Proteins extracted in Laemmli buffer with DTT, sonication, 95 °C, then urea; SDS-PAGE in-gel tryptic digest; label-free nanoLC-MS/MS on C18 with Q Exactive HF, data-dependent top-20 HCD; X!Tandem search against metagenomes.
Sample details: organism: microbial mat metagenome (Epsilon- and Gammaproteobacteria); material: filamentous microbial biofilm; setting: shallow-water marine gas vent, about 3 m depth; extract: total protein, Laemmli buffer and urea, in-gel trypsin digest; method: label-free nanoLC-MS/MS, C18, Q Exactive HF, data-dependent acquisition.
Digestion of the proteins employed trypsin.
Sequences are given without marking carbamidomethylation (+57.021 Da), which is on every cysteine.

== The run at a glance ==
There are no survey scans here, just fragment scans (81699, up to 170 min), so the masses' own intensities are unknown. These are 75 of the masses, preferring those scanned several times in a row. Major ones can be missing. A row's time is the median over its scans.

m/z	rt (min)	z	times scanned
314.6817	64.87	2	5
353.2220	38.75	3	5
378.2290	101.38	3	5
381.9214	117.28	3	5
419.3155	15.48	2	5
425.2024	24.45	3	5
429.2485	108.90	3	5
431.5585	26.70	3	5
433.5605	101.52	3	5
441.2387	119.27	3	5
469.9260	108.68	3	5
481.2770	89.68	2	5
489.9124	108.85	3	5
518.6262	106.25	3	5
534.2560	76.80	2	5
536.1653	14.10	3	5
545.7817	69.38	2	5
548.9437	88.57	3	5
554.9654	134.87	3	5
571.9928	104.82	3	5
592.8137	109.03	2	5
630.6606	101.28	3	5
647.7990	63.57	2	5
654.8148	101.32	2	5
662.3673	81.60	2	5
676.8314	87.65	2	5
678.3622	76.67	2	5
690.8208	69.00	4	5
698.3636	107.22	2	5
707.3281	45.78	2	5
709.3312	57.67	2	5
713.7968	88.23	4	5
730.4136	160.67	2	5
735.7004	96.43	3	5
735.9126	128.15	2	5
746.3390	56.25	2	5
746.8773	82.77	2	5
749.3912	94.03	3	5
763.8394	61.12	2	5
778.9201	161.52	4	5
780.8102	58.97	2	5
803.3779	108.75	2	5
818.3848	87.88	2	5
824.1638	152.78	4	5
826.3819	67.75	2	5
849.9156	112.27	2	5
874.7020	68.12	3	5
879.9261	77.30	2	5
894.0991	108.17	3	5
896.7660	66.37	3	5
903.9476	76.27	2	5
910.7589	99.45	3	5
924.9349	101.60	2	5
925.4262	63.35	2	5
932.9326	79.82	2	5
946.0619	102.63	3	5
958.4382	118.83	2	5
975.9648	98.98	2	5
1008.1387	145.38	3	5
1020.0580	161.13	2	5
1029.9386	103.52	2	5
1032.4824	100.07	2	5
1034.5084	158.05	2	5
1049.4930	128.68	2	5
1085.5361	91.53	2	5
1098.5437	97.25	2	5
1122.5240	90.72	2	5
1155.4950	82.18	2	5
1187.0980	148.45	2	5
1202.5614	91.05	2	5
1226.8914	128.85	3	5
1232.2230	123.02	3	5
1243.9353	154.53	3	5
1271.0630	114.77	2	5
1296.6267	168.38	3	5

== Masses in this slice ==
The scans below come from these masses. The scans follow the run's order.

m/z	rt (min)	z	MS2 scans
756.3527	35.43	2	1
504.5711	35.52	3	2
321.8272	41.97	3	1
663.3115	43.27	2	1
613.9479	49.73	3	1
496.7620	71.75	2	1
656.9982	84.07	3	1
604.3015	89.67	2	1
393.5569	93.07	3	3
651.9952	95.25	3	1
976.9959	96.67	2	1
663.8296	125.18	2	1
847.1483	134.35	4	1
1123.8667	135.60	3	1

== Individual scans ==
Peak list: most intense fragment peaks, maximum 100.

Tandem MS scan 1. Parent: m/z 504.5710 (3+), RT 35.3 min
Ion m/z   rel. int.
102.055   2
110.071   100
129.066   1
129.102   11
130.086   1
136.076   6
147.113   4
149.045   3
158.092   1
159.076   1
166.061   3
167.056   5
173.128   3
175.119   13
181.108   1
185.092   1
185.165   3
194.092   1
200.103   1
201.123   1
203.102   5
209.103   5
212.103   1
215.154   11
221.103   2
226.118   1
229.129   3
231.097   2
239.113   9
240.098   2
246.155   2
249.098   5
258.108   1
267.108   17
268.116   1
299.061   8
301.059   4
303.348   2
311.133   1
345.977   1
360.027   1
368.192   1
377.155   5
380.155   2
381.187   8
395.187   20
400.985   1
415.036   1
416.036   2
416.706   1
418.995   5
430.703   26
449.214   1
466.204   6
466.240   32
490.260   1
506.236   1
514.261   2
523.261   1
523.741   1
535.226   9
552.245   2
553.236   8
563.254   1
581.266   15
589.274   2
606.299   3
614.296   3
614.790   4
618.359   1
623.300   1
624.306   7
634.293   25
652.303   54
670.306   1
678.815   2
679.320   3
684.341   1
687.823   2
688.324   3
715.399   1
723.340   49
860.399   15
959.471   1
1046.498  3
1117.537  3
Peak assignments: {"y1 +R": 175.12, "y2 +A": 246.16, "y4 +GY": 466.24, "y5 +D": 581.27, "y7 +AA": 723.34, "y9 +VH": 959.47, "y10 +S": 1046.50, "y11 +A": 1117.54, "y12(2+) +Q": 623.30, "y13(2+) +E": 687.82, "b2 +HE": 267.11, "b4 +QA": 466.20, "b5 +S": 553.24, "b6 +V": 652.30, "b7(2+) +H": 395.19, "b8 +A": 860.40, "b8(2+)": 430.70, "b11(2+) +ADG": 552.25, "y1-17": 158.09, "y2-17": 229.13, "y4-17": 449.21, "y5-18": 563.25, "y12-18(2+)": 614.30, "y12-17(2+)": 614.79, "y13-18(2+)": 678.82, "b2-18": 249.10, "b3-18": 377.16, "b5-18": 535.23, "b5-18(2+)": 268.12, "b6-18": 634.29, "a2": 239.11, "a6": 624.31, "AS internal": 159.08, "HA-28 internal": 181.11, "QA internal": 200.10, "HA internal": 209.10, "EQ-18 internal": 240.10, "EQ internal": 258.11, "immonium E": 102.06, "immonium H": 110.07, "immonium Y": 136.08, "y13(2+) 13C": 688.32}
Peptide: HEQASVHAADGYAR
Confidence: 0.99

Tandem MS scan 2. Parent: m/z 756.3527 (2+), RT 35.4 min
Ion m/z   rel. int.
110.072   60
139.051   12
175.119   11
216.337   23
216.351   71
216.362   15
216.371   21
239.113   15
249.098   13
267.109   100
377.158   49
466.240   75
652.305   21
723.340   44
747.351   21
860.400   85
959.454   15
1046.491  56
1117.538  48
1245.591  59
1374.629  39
The same neutral mass as scan 1, at another charge and at about the same time. Shared peaks include scan 1's b6, b8, y1, y4, y7, y9, y10 and y11.
Peak assignments: {"y1 +R": 175.12, "y4 +GYA": 466.24, "y7 +AAD": 723.34, "y9 +VH": 959.45, "y10 +S": 1046.49, "y11 +A": 1117.54, "y12 +Q": 1245.59, "y13 +E": 1374.63, "b2 +HE": 267.11, "b6": 652.31, "b8 +HA": 860.40, "b2-18": 249.10, "b3-18": 377.16, "a2": 239.11, "p-18(2+)": 747.35, "immonium H": 110.07}
Peptide: HEQASVHAADGYAR
Confidence: 0.99

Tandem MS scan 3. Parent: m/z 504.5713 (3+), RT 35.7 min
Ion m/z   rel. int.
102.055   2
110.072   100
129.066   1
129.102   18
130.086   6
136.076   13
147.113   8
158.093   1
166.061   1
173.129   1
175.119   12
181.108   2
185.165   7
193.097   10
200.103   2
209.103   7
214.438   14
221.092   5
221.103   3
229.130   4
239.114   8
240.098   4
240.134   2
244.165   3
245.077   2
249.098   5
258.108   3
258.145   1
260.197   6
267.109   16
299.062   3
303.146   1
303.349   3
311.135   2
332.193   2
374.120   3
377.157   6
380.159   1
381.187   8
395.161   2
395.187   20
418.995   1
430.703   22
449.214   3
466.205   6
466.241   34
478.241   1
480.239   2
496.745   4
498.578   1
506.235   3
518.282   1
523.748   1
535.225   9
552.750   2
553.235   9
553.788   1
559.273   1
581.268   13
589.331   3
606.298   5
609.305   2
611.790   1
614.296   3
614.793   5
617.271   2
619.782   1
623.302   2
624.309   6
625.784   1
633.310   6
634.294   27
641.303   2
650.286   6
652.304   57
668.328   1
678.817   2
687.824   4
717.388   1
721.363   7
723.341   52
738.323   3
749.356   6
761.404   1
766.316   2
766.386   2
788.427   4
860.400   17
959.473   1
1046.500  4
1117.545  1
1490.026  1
Same precursor as scan 1 and at about the same time. The peaks in common include that scan's y4, y5, y7, y9, y10, y11, y12(2+) and y13(2+).
Peak assignments: {"y1 +R": 175.12, "y4 +GYA": 466.24, "y5 +D": 581.27, "y7 +AA": 723.34, "y9 +VH": 959.47, "y9(2+)": 480.24, "y10 +S": 1046.50, "y10(2+)": 523.75, "y11 +A": 1117.55, "y11(2+)": 559.27, "y12(2+) +Q": 623.30, "y13(2+) +E": 687.82, "b2 +HE": 267.11, "b4 +QA": 466.21, "b5 +S": 553.24, "b6 +V": 652.30, "b7(2+) +H": 395.19, "b8 +A": 860.40, "b8(2+)": 430.70, "y1-17": 158.09, "y2-17": 229.13, "y4-17": 449.21, "y12-18(2+)": 614.30, "y12-17(2+)": 614.79, "y13-18(2+)": 678.82, "b2-18": 249.10, "b3-18": 377.16, "b5-18": 535.23, "b6-18": 634.29, "a2": 239.11, "a6": 624.31, "HA-28 internal": 181.11, "GY-28 internal": 193.10, "QA internal": 200.10, "HA internal": 209.10, "GY internal": 221.09, "EQ-18 internal": 240.10, "ASV-18 internal": 240.13, "EQ internal": 258.11, "ASV internal": 258.15, "immonium E": 102.06, "immonium H": 110.07, "immonium Y": 136.08}
Peptide: HEQASVHAADGYAR
Confidence: 0.99

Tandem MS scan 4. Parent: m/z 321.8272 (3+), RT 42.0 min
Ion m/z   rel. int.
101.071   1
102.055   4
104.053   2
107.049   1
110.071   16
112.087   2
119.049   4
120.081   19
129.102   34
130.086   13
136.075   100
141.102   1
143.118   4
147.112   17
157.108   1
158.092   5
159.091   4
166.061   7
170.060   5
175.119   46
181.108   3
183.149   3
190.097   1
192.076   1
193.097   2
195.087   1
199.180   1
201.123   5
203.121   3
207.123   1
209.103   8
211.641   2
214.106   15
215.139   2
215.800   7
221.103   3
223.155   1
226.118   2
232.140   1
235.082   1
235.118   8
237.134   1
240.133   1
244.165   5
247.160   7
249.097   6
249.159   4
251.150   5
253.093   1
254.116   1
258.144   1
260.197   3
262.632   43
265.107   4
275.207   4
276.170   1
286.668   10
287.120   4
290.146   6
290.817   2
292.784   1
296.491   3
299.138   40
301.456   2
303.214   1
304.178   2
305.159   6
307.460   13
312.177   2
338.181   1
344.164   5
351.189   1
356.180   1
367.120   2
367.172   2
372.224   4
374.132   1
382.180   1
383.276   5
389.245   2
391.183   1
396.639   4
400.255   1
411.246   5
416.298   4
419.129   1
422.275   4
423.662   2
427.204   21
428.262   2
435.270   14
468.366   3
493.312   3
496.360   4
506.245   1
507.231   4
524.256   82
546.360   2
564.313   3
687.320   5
Peak assignments: {"y1 +R": 175.12, "y2 +D": 290.15, "y3 +H": 427.20, "y3(2+)": 214.11, "y4 +P": 524.26, "y4(2+)": 262.63, "y5 +Y": 687.32, "y5(2+)": 344.16, "y1-18": 157.11, "y1-17": 158.09, "y4-18": 506.25, "y4-17": 507.23, "y4-17(2+)": 254.12, "a2": 249.16, "PH-28 internal": 207.12, "PH internal": 235.12, "HD internal": 253.09, "immonium H": 110.07, "immonium R-17": 112.09, "immonium Y": 136.08}
Peptide: IYYPHDR
Confidence: 0.98

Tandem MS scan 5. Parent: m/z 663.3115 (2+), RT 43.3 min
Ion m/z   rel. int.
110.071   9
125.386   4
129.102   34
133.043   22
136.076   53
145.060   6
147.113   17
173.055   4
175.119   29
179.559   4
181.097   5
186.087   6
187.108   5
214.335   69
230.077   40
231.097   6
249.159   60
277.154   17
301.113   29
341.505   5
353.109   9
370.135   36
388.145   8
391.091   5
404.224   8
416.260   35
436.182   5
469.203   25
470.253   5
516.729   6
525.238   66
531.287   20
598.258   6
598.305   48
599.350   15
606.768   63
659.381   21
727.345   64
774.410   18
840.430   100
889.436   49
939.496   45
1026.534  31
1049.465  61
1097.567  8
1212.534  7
Peak assignments: {"y1 +R": 175.12, "y4 +GAI": 416.26, "y5 +D": 531.29, "y6 +K": 659.38, "y7 +D": 774.41, "y8 +D": 889.44, "y9 +C": 1049.47, "y9(2+)": 525.24, "y10 +Y": 1212.53, "y10(2+)": 606.77, "b2 +LY": 277.15, "y9-17(2+)": 516.73, "y10-17(2+)": 598.26, "a2": 249.16, "DG-28 internal": 145.06, "DG internal": 173.06, "CDD internal": 391.09, "immonium C(cam)": 133.04, "immonium Y": 136.08}
Peptide: LYCDDKDGAIR
Confidence: 0.99

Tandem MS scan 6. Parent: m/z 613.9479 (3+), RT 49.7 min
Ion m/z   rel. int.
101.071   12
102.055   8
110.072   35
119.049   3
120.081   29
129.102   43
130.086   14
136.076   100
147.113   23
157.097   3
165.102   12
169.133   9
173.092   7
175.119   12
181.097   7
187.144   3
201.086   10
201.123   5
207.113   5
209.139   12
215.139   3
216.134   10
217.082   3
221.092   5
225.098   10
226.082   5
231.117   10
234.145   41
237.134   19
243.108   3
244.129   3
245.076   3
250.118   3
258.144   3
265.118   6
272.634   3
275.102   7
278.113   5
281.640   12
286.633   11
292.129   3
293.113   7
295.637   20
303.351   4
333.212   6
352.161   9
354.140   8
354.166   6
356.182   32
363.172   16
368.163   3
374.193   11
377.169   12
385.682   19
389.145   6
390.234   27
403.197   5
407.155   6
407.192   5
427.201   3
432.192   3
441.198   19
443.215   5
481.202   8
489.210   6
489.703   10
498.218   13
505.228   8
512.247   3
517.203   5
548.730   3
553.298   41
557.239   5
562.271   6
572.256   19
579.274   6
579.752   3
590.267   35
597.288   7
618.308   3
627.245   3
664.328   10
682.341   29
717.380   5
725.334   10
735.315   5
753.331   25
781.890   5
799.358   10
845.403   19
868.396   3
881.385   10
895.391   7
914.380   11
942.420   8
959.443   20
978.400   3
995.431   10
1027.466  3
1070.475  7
Peak assignments: {"y1 +K": 147.11, "y2 +S": 234.15, "y3 +V": 333.21, "y4 +G": 390.23, "y5 +Y": 553.30, "y6 +E": 682.34, "y7 +Y": 845.40, "y8 +N": 959.44, "b2 +HV": 237.13, "b3 +H": 374.19, "b4(2+) +S": 231.12, "b5 +E": 590.27, "b5(2+)": 295.64, "b6 +Y": 753.33, "b6(2+)": 377.17, "b7 +Q": 881.39, "b7(2+)": 441.20, "b8 +N": 995.43, "b8(2+)": 498.22, "b9(2+) +Y": 579.75, "y1-18": 129.10, "y1-17": 130.09, "y2-18": 216.13, "y6-18": 664.33, "y8-17": 942.42, "y9-17": 1070.48, "b3-18": 356.18, "b4-18": 443.22, "b5-18": 572.26, "b5-18(2+)": 286.63, "b6-18": 735.32, "b6-18(2+)": 368.16, "b7-18(2+)": 432.19, "b8-17": 978.40, "b8-18(2+)": 489.21, "b8-17(2+)": 489.70, "a2": 209.14, "a5": 562.27, "a6": 725.33, "GV internal": 157.10, "SE internal": 217.08, "YG internal": 221.09, "HS internal": 225.10, "QN internal": 243.11, "GVS internal": 244.13, "NY-28 internal": 250.12, "EY-28 internal": 265.12, "EY-18 internal": 275.10, "NY internal": 278.11, "YQ internal": 292.13, "EY internal": 293.11, "HSE internal": 354.14, "NYE-18 internal": 389.15, "NYE internal": 407.16, "YGVS internal": 407.19, "HSEY internal": 517.20, "immonium Q": 101.07, "immonium E": 102.06, "immonium H": 110.07, "immonium Y": 136.08}
Peptide: HVHSEYQNYEYGVSK
Confidence: 0.99

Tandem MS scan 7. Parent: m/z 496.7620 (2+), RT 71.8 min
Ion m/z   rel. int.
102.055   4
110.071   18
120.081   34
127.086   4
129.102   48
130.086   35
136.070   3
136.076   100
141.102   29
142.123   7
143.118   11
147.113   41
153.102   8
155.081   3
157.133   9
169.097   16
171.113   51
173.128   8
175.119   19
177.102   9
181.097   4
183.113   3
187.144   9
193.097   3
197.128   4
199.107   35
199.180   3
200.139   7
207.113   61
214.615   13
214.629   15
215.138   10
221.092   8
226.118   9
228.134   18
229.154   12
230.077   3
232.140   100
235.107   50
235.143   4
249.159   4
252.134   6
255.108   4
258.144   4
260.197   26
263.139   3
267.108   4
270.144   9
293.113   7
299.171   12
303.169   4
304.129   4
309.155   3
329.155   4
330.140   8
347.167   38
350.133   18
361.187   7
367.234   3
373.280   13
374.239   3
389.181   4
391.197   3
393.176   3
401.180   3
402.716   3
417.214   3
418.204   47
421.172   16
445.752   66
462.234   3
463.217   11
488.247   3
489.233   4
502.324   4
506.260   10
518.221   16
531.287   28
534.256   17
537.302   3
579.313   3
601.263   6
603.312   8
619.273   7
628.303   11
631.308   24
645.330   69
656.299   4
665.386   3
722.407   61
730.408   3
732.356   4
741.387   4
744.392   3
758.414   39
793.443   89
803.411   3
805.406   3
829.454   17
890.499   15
Peak assignments: {"y1 +R": 175.12, "y2 +G": 232.14, "y3 +N(deam)": 347.17, "y4 +A": 418.20, "y5 +L": 531.29, "y6 +N": 645.33, "y7 +I": 758.41, "y8 +A": 829.45, "b2 +YA": 235.11, "b4 +IN": 462.23, "y3-18": 329.16, "y3-17": 330.14, "y4-17": 401.18, "y6-17": 628.30, "y7-17": 741.39, "a2": 207.11, "p-17(2+)": 488.25, "AIN internal": 299.17, "immonium Y": 136.08}
Peptide: YAINLAN(deam)GR
Confidence: 0.99

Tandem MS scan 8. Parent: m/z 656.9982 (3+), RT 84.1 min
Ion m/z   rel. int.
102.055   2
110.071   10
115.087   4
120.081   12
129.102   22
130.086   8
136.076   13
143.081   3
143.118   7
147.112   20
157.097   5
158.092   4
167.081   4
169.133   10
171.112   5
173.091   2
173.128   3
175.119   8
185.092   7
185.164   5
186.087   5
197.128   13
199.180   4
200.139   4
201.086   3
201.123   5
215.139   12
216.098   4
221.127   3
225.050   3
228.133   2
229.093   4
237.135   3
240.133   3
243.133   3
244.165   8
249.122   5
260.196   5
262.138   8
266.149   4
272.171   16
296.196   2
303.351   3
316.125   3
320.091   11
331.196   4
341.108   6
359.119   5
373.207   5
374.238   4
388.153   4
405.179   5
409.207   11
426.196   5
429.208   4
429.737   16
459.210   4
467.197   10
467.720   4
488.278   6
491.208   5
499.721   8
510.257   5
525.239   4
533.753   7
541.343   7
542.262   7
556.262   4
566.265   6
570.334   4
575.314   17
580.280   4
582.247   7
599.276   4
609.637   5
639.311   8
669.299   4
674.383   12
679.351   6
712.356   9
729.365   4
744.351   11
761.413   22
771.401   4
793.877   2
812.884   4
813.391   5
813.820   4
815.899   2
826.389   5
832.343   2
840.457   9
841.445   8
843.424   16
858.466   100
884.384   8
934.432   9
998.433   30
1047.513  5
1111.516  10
Peak assignments: {"y1 +K": 147.11, "y2 +L": 260.20, "y3 +N": 374.24, "y4 +N": 488.28, "y5 +S": 575.31, "y6 +V": 674.38, "y7 +S": 761.41, "y8 +P": 858.47, "y8(2+)": 429.74, "b3 +GDM(ox)": 320.09, "b6 +IVH": 669.30, "b8 +TN": 884.38, "b9 +N": 998.43, "b9(2+)": 499.72, "b10 +L": 1111.52, "b10(2+)": 556.26, "y1-18": 129.10, "y1-17": 130.09, "y8-18": 840.46, "y8-17": 841.45, "b9-64": 934.43, "b9-17(2+)": 491.21, "b10-64": 1047.51, "PS-28 internal": 157.10, "PS-18 internal": 167.08, "PS internal": 185.09, "NL-28 internal": 200.14, "TN internal": 216.10, "NL internal": 228.13, "NN internal": 229.09, "VH internal": 237.14, "SNN internal": 316.13, "SNNL internal": 429.21, "HTNN internal": 467.20, "PSVSNN internal": 599.28, "immonium H": 110.07}
Peptide: GDM(ox)IVHTNNLPSVSNNLK
Confidence: 0.99

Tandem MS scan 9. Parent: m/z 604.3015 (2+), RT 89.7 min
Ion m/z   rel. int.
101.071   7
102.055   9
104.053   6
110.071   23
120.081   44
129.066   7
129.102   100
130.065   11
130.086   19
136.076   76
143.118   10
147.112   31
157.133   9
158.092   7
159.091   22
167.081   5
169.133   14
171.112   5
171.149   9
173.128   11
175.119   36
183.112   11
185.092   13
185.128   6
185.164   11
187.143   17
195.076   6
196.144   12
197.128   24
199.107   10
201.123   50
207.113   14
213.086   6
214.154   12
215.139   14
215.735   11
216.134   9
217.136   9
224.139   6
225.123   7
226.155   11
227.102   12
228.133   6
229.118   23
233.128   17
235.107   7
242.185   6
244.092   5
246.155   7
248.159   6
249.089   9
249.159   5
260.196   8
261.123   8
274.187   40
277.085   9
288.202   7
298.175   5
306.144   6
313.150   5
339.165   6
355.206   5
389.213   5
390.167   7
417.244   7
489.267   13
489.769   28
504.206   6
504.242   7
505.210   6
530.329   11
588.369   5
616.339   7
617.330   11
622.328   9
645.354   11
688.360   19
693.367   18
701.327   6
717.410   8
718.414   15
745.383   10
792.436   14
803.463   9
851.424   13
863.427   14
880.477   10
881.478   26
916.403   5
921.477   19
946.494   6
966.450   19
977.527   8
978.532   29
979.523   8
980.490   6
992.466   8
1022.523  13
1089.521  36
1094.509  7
Peak assignments: {"y1 +R": 175.12, "y2 +V": 274.19, "y3 +D": 389.21, "y4 +D": 504.24, "y5 +I": 617.33, "y6 +A": 688.36, "y7 +Y": 851.42, "y8 +D": 966.45, "y1-17": 158.09, "b2-18": 224.14, "b2-17": 225.12, "b3-18": 339.17, "b8-18": 916.40, "a1": 101.07, "a2": 214.15, "immonium Y": 136.08}
Peptide: QLDYAIDDVR
Confidence: 0.99

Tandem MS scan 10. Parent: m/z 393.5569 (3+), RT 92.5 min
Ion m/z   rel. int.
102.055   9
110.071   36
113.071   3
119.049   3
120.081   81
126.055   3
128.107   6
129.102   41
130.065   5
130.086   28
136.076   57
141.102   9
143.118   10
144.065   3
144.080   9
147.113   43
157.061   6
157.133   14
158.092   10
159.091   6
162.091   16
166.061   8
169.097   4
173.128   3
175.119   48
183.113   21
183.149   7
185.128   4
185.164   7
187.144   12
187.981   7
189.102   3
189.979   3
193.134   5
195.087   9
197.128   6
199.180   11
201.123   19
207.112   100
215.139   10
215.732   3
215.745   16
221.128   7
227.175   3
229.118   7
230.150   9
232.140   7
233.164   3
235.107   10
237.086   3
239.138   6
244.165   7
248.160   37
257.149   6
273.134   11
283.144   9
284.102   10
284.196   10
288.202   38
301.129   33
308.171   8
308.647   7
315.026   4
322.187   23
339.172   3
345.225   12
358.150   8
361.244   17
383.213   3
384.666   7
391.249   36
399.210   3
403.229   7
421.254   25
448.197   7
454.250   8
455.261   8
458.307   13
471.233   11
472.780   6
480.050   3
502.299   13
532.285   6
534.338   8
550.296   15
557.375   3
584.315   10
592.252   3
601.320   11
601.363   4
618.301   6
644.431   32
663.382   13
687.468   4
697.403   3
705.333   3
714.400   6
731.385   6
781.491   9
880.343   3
Peak assignments: none
Peptide: unidentified

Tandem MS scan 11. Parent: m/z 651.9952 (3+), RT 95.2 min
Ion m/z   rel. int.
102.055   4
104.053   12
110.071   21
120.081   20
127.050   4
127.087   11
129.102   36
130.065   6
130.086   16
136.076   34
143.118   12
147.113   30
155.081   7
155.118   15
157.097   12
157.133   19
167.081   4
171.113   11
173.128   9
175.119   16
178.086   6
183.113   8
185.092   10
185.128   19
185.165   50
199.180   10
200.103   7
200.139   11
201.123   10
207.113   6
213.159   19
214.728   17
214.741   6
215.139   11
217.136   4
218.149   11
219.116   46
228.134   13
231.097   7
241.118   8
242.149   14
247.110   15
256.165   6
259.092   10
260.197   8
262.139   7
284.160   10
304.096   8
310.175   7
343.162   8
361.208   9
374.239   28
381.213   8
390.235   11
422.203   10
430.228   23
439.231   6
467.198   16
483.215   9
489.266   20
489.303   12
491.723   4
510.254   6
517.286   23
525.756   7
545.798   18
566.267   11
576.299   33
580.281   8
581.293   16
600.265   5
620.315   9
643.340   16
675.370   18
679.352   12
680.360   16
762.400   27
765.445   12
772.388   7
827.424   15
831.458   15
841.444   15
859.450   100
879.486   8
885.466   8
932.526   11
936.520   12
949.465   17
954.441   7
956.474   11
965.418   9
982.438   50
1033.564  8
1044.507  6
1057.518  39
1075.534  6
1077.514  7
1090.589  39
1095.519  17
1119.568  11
Relative to scan 8, this peptide measures about 15.01 Da lighter. Recurring here: scan 8's y1, y2 and y3.
Peak assignments: {"y1 +K": 147.11, "y2 +L": 260.20, "y3 +N": 374.24, "y4 +N(deam)": 489.27, "y5 +S": 576.30, "y6 +V": 675.37, "y7 +S": 762.40, "y8 +P": 859.45, "y8(2+)": 430.23, "b3 +GDM": 304.10, "b9": 982.44, "b9(2+)": 491.72, "b10 +L": 1095.52, "y1-18": 129.10, "y1-17": 130.09, "y8-18": 841.44, "b9-17": 965.42, "b9-17(2+)": 483.22, "b10-18": 1077.51, "a9": 954.44, "PSV internal": 284.16, "N(deam)NL internal": 343.16, "NNLP internal": 439.23, "HTNN internal": 467.20, "PSVSN(deam)N internal": 600.27, "immonium M": 104.05, "immonium H": 110.07}
Peptide: GDMIVHTNNLPSVSN(deam)NLK
Confidence: 0.95

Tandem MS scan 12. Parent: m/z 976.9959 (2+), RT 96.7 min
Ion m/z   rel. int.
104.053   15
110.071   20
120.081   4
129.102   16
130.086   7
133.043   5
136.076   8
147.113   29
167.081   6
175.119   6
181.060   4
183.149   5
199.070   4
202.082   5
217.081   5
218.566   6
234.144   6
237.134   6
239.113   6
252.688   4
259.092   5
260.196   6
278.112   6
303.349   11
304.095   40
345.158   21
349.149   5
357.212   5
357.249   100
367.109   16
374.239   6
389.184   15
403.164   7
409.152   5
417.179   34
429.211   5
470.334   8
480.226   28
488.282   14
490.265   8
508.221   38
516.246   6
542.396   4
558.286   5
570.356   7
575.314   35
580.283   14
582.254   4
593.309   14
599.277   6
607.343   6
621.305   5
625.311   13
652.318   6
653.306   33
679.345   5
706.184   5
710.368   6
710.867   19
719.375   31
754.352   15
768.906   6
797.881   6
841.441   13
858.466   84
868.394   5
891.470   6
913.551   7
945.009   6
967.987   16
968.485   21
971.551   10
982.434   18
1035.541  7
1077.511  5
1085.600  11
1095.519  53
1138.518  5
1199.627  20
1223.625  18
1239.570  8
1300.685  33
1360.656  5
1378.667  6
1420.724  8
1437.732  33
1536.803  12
Compared with scan 11, this peptide measures about 0.99 Da lighter. Recurring here: scan 11's b3, b9, b10, y1, y2 and y3. Moved by the same mass: that scan's y4 to 488.28, y5 to 575.31, y8 to 858.47.
Peak assignments: {"y1 +K": 147.11, "y2 +L": 260.20, "y3 +N": 374.24, "y4 +N": 488.28, "y5 +S": 575.31, "y8 +PSV": 858.47, "y9 +L": 971.55, "y10 +N": 1085.60, "y11 +N": 1199.63, "y12 +T": 1300.69, "y13 +H": 1437.73, "y13(2+)": 719.38, "y14 +V": 1536.80, "y14(2+)": 768.91, "b3 +GDM": 304.10, "b4 +I": 417.18, "b5 +V": 516.25, "b6 +H": 653.31, "b7 +T": 754.35, "b8 +N": 868.39, "b9 +N": 982.43, "b10 +L": 1095.52, "b13 +PSV": 1378.67, "y1-18": 129.10, "y1-17": 130.09, "y3-17": 357.21, "y5-17": 558.29, "y8-17": 841.44, "y13-17": 1420.72, "y13-18(2+)": 710.37, "y13-17(2+)": 710.87, "b10-18": 1077.51, "b13-18": 1360.66, "a4": 389.18, "a6": 625.31, "p-18(2+)": 967.99, "p-17(2+)": 968.49, "SN internal": 202.08, "VH internal": 237.13, "HT internal": 239.11, "SNNL internal": 429.21, "PSVSNN internal": 599.28, "immonium M": 104.05, "immonium H": 110.07}
Peptide: GDMIVHTNNLPSVSNNLK
Confidence: 0.99

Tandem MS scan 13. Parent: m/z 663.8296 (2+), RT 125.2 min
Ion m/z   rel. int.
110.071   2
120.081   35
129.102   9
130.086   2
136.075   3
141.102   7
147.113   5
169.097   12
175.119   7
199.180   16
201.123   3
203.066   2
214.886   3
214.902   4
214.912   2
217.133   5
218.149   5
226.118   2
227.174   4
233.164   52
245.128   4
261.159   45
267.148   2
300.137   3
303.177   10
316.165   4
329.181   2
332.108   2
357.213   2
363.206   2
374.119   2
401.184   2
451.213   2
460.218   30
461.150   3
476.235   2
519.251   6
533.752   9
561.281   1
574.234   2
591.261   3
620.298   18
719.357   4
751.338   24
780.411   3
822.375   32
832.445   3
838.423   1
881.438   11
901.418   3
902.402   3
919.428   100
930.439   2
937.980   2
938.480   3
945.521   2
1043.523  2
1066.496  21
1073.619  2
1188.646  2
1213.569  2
Peak assignments: {"y1 +R": 175.12, "y2 +Q": 303.18, "y4 +SE": 519.25, "y5 +T": 620.30, "y6 +M": 751.34, "y7 +A": 822.38, "y8 +P": 919.43, "y8(2+)": 460.22, "y9 +F": 1066.50, "y9(2+)": 533.75, "y10 +F": 1213.57, "b2 +LF": 261.16, "y8-18": 901.42, "y8-17": 902.40, "y8-18(2+)": 451.21, "a2": 233.16, "PA-28 internal": 141.10, "PA internal": 169.10, "FP-28 internal": 217.13, "FP internal": 245.13, "PAM internal": 300.14, "FPA internal": 316.17, "PAMT internal": 401.18, "immonium F": 120.08}
Peptide: LFFPAMTSEQR
Confidence: 0.99

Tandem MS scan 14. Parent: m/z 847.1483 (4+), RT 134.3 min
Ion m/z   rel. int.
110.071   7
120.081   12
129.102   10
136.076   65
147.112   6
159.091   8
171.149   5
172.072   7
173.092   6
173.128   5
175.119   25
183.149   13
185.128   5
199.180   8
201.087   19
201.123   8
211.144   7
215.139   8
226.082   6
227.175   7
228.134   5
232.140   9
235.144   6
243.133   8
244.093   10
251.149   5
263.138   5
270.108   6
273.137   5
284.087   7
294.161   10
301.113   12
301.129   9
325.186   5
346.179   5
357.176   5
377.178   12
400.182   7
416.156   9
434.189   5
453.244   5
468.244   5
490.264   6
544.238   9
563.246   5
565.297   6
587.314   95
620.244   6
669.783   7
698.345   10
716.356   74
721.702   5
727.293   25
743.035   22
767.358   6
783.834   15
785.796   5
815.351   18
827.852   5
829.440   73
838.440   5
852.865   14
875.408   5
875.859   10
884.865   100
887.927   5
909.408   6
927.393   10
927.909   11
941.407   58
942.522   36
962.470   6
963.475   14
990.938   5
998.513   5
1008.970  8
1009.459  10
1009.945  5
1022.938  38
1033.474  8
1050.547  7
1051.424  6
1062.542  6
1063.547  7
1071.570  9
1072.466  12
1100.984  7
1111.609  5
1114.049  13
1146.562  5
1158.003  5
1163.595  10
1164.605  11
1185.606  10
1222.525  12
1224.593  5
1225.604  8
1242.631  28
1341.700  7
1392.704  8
Peak assignments: {"y1 +R": 175.12, "y3 +SD": 377.18, "y4 +L": 490.26, "y5 +P": 587.31, "y5(2+)": 294.16, "y6 +E": 716.36, "y7 +I": 829.44, "y8 +L": 942.52, "y9 +E": 1071.57, "y10 +N": 1185.61, "y11 +G": 1242.63, "y12 +V": 1341.70, "y27(3+)": 1009.46, "b14(2+)": 783.83, "b16(2+) +SD": 884.87, "b17(2+) +I": 941.41, "b18(2+) +Y": 1022.94, "b19(2+) +V": 1072.47, "b20(2+) +G": 1100.98, "b21(2+) +N": 1158.00, "b22(2+) +E": 1222.53, "b22(3+)": 815.35, "y6-18": 698.35, "y11-17": 1225.60, "b16-18(2+)": 875.86, "GN internal": 172.07, "LS-28 internal": 173.13, "PL-28 internal": 183.15, "LI-28 internal": 199.18, "LS internal": 201.12, "PL internal": 211.14, "EL-28 internal": 215.14, "NE-18 internal": 226.08, "LI internal": 227.18, "YV-28 internal": 235.14, "EL internal": 243.13, "NE internal": 244.09, "YV internal": 263.14, "GNE internal": 301.11, "NEL internal": 357.18, "VGNE internal": 400.18, "immonium H": 110.07, "immonium Y": 136.08}
Peptide: VIM(ox)HDCGTHEGVDVSDIYVGNELIEPLSDR
Confidence: 0.99

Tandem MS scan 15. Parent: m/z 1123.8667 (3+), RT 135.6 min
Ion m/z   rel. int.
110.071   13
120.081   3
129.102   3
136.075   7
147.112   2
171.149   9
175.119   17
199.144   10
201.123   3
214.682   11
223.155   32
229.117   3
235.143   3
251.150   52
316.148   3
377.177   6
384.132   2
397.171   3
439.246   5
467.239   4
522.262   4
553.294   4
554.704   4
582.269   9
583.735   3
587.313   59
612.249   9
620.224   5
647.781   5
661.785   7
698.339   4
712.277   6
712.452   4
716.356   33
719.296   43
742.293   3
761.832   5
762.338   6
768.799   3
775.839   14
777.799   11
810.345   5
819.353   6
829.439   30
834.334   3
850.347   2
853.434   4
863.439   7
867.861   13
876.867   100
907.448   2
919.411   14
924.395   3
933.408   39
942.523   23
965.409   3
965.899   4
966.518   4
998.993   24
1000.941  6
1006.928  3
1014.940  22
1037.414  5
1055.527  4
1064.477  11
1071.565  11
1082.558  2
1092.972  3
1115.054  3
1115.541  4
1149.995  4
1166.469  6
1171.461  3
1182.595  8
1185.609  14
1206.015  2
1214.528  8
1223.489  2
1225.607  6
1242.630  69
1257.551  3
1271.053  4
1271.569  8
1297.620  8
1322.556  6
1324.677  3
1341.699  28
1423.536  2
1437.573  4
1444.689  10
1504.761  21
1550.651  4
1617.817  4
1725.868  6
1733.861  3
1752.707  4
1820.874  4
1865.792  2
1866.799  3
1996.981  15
Against scan 14, the neutral mass is about 15.99 Da lighter. The peaks in common include scan 14's y5, y6, y7, y8, y9, y10, y11 and y12. Moved by the same mass, divided by the ion's charge: scan 14's b14(2+) to 775.84, b16(2+) to 876.87, b17(2+) to 933.41, b18(2+) to 1014.94, b19(2+) to 1064.48.
Peak assignments: {"y1 +R": 175.12, "y3 +SD": 377.18, "y5 +PL": 587.31, "y6 +E": 716.36, "y7 +I": 829.44, "y8 +L": 942.52, "y9 +E": 1071.57, "y10 +N": 1185.61, "y11 +G": 1242.63, "y12 +V": 1341.70, "y13 +Y": 1504.76, "b14(2+)": 775.84, "b15(2+) +S": 819.35, "b16(2+) +D": 876.87, "b17(2+) +I": 933.41, "b18(2+) +Y": 1014.94, "b19(2+) +V": 1064.48, "b22(2+) +GNE": 1214.53, "y6-18": 698.34, "y11-17": 1225.61, "y12-17": 1324.68, "b15-18(2+)": 810.35, "b16-18(2+)": 867.86, "b17-18(2+)": 924.40, "b22-17(2+)": 1206.02, "LS internal": 201.12, "DI internal": 229.12, "SDI internal": 316.15, "MHD internal": 384.13, "immonium H": 110.07, "immonium Y": 136.08}
Peptide: VIMHDCGTHEGVDVSDIYVGNELIEPLSDR
Confidence: 0.90

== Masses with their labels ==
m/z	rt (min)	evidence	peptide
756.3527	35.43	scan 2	HEQASVHAADGYAR
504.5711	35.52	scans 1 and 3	HEQASVHAADGYAR
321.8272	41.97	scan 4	IYYPHDR
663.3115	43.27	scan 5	LYCDDKDGAIR
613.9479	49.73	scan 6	HVHSEYQNYEYGVSK
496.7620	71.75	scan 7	YAINLAN(deam)GR
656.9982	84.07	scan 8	GDM(ox)IVHTNNLPSVSNNLK
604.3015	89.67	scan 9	QLDYAIDDVR
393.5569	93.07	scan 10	unlabelled
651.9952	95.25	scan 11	GDMIVHTNNLPSVSN(deam)NLK
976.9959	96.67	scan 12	GDMIVHTNNLPSVSNNLK
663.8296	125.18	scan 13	LFFPAMTSEQR
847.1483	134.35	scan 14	VIM(ox)HDCGTHEGVDVSDIYVGNELIEPLSDR
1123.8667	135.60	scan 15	VIMHDCGTHEGVDVSDIYVGNELIEPLSDR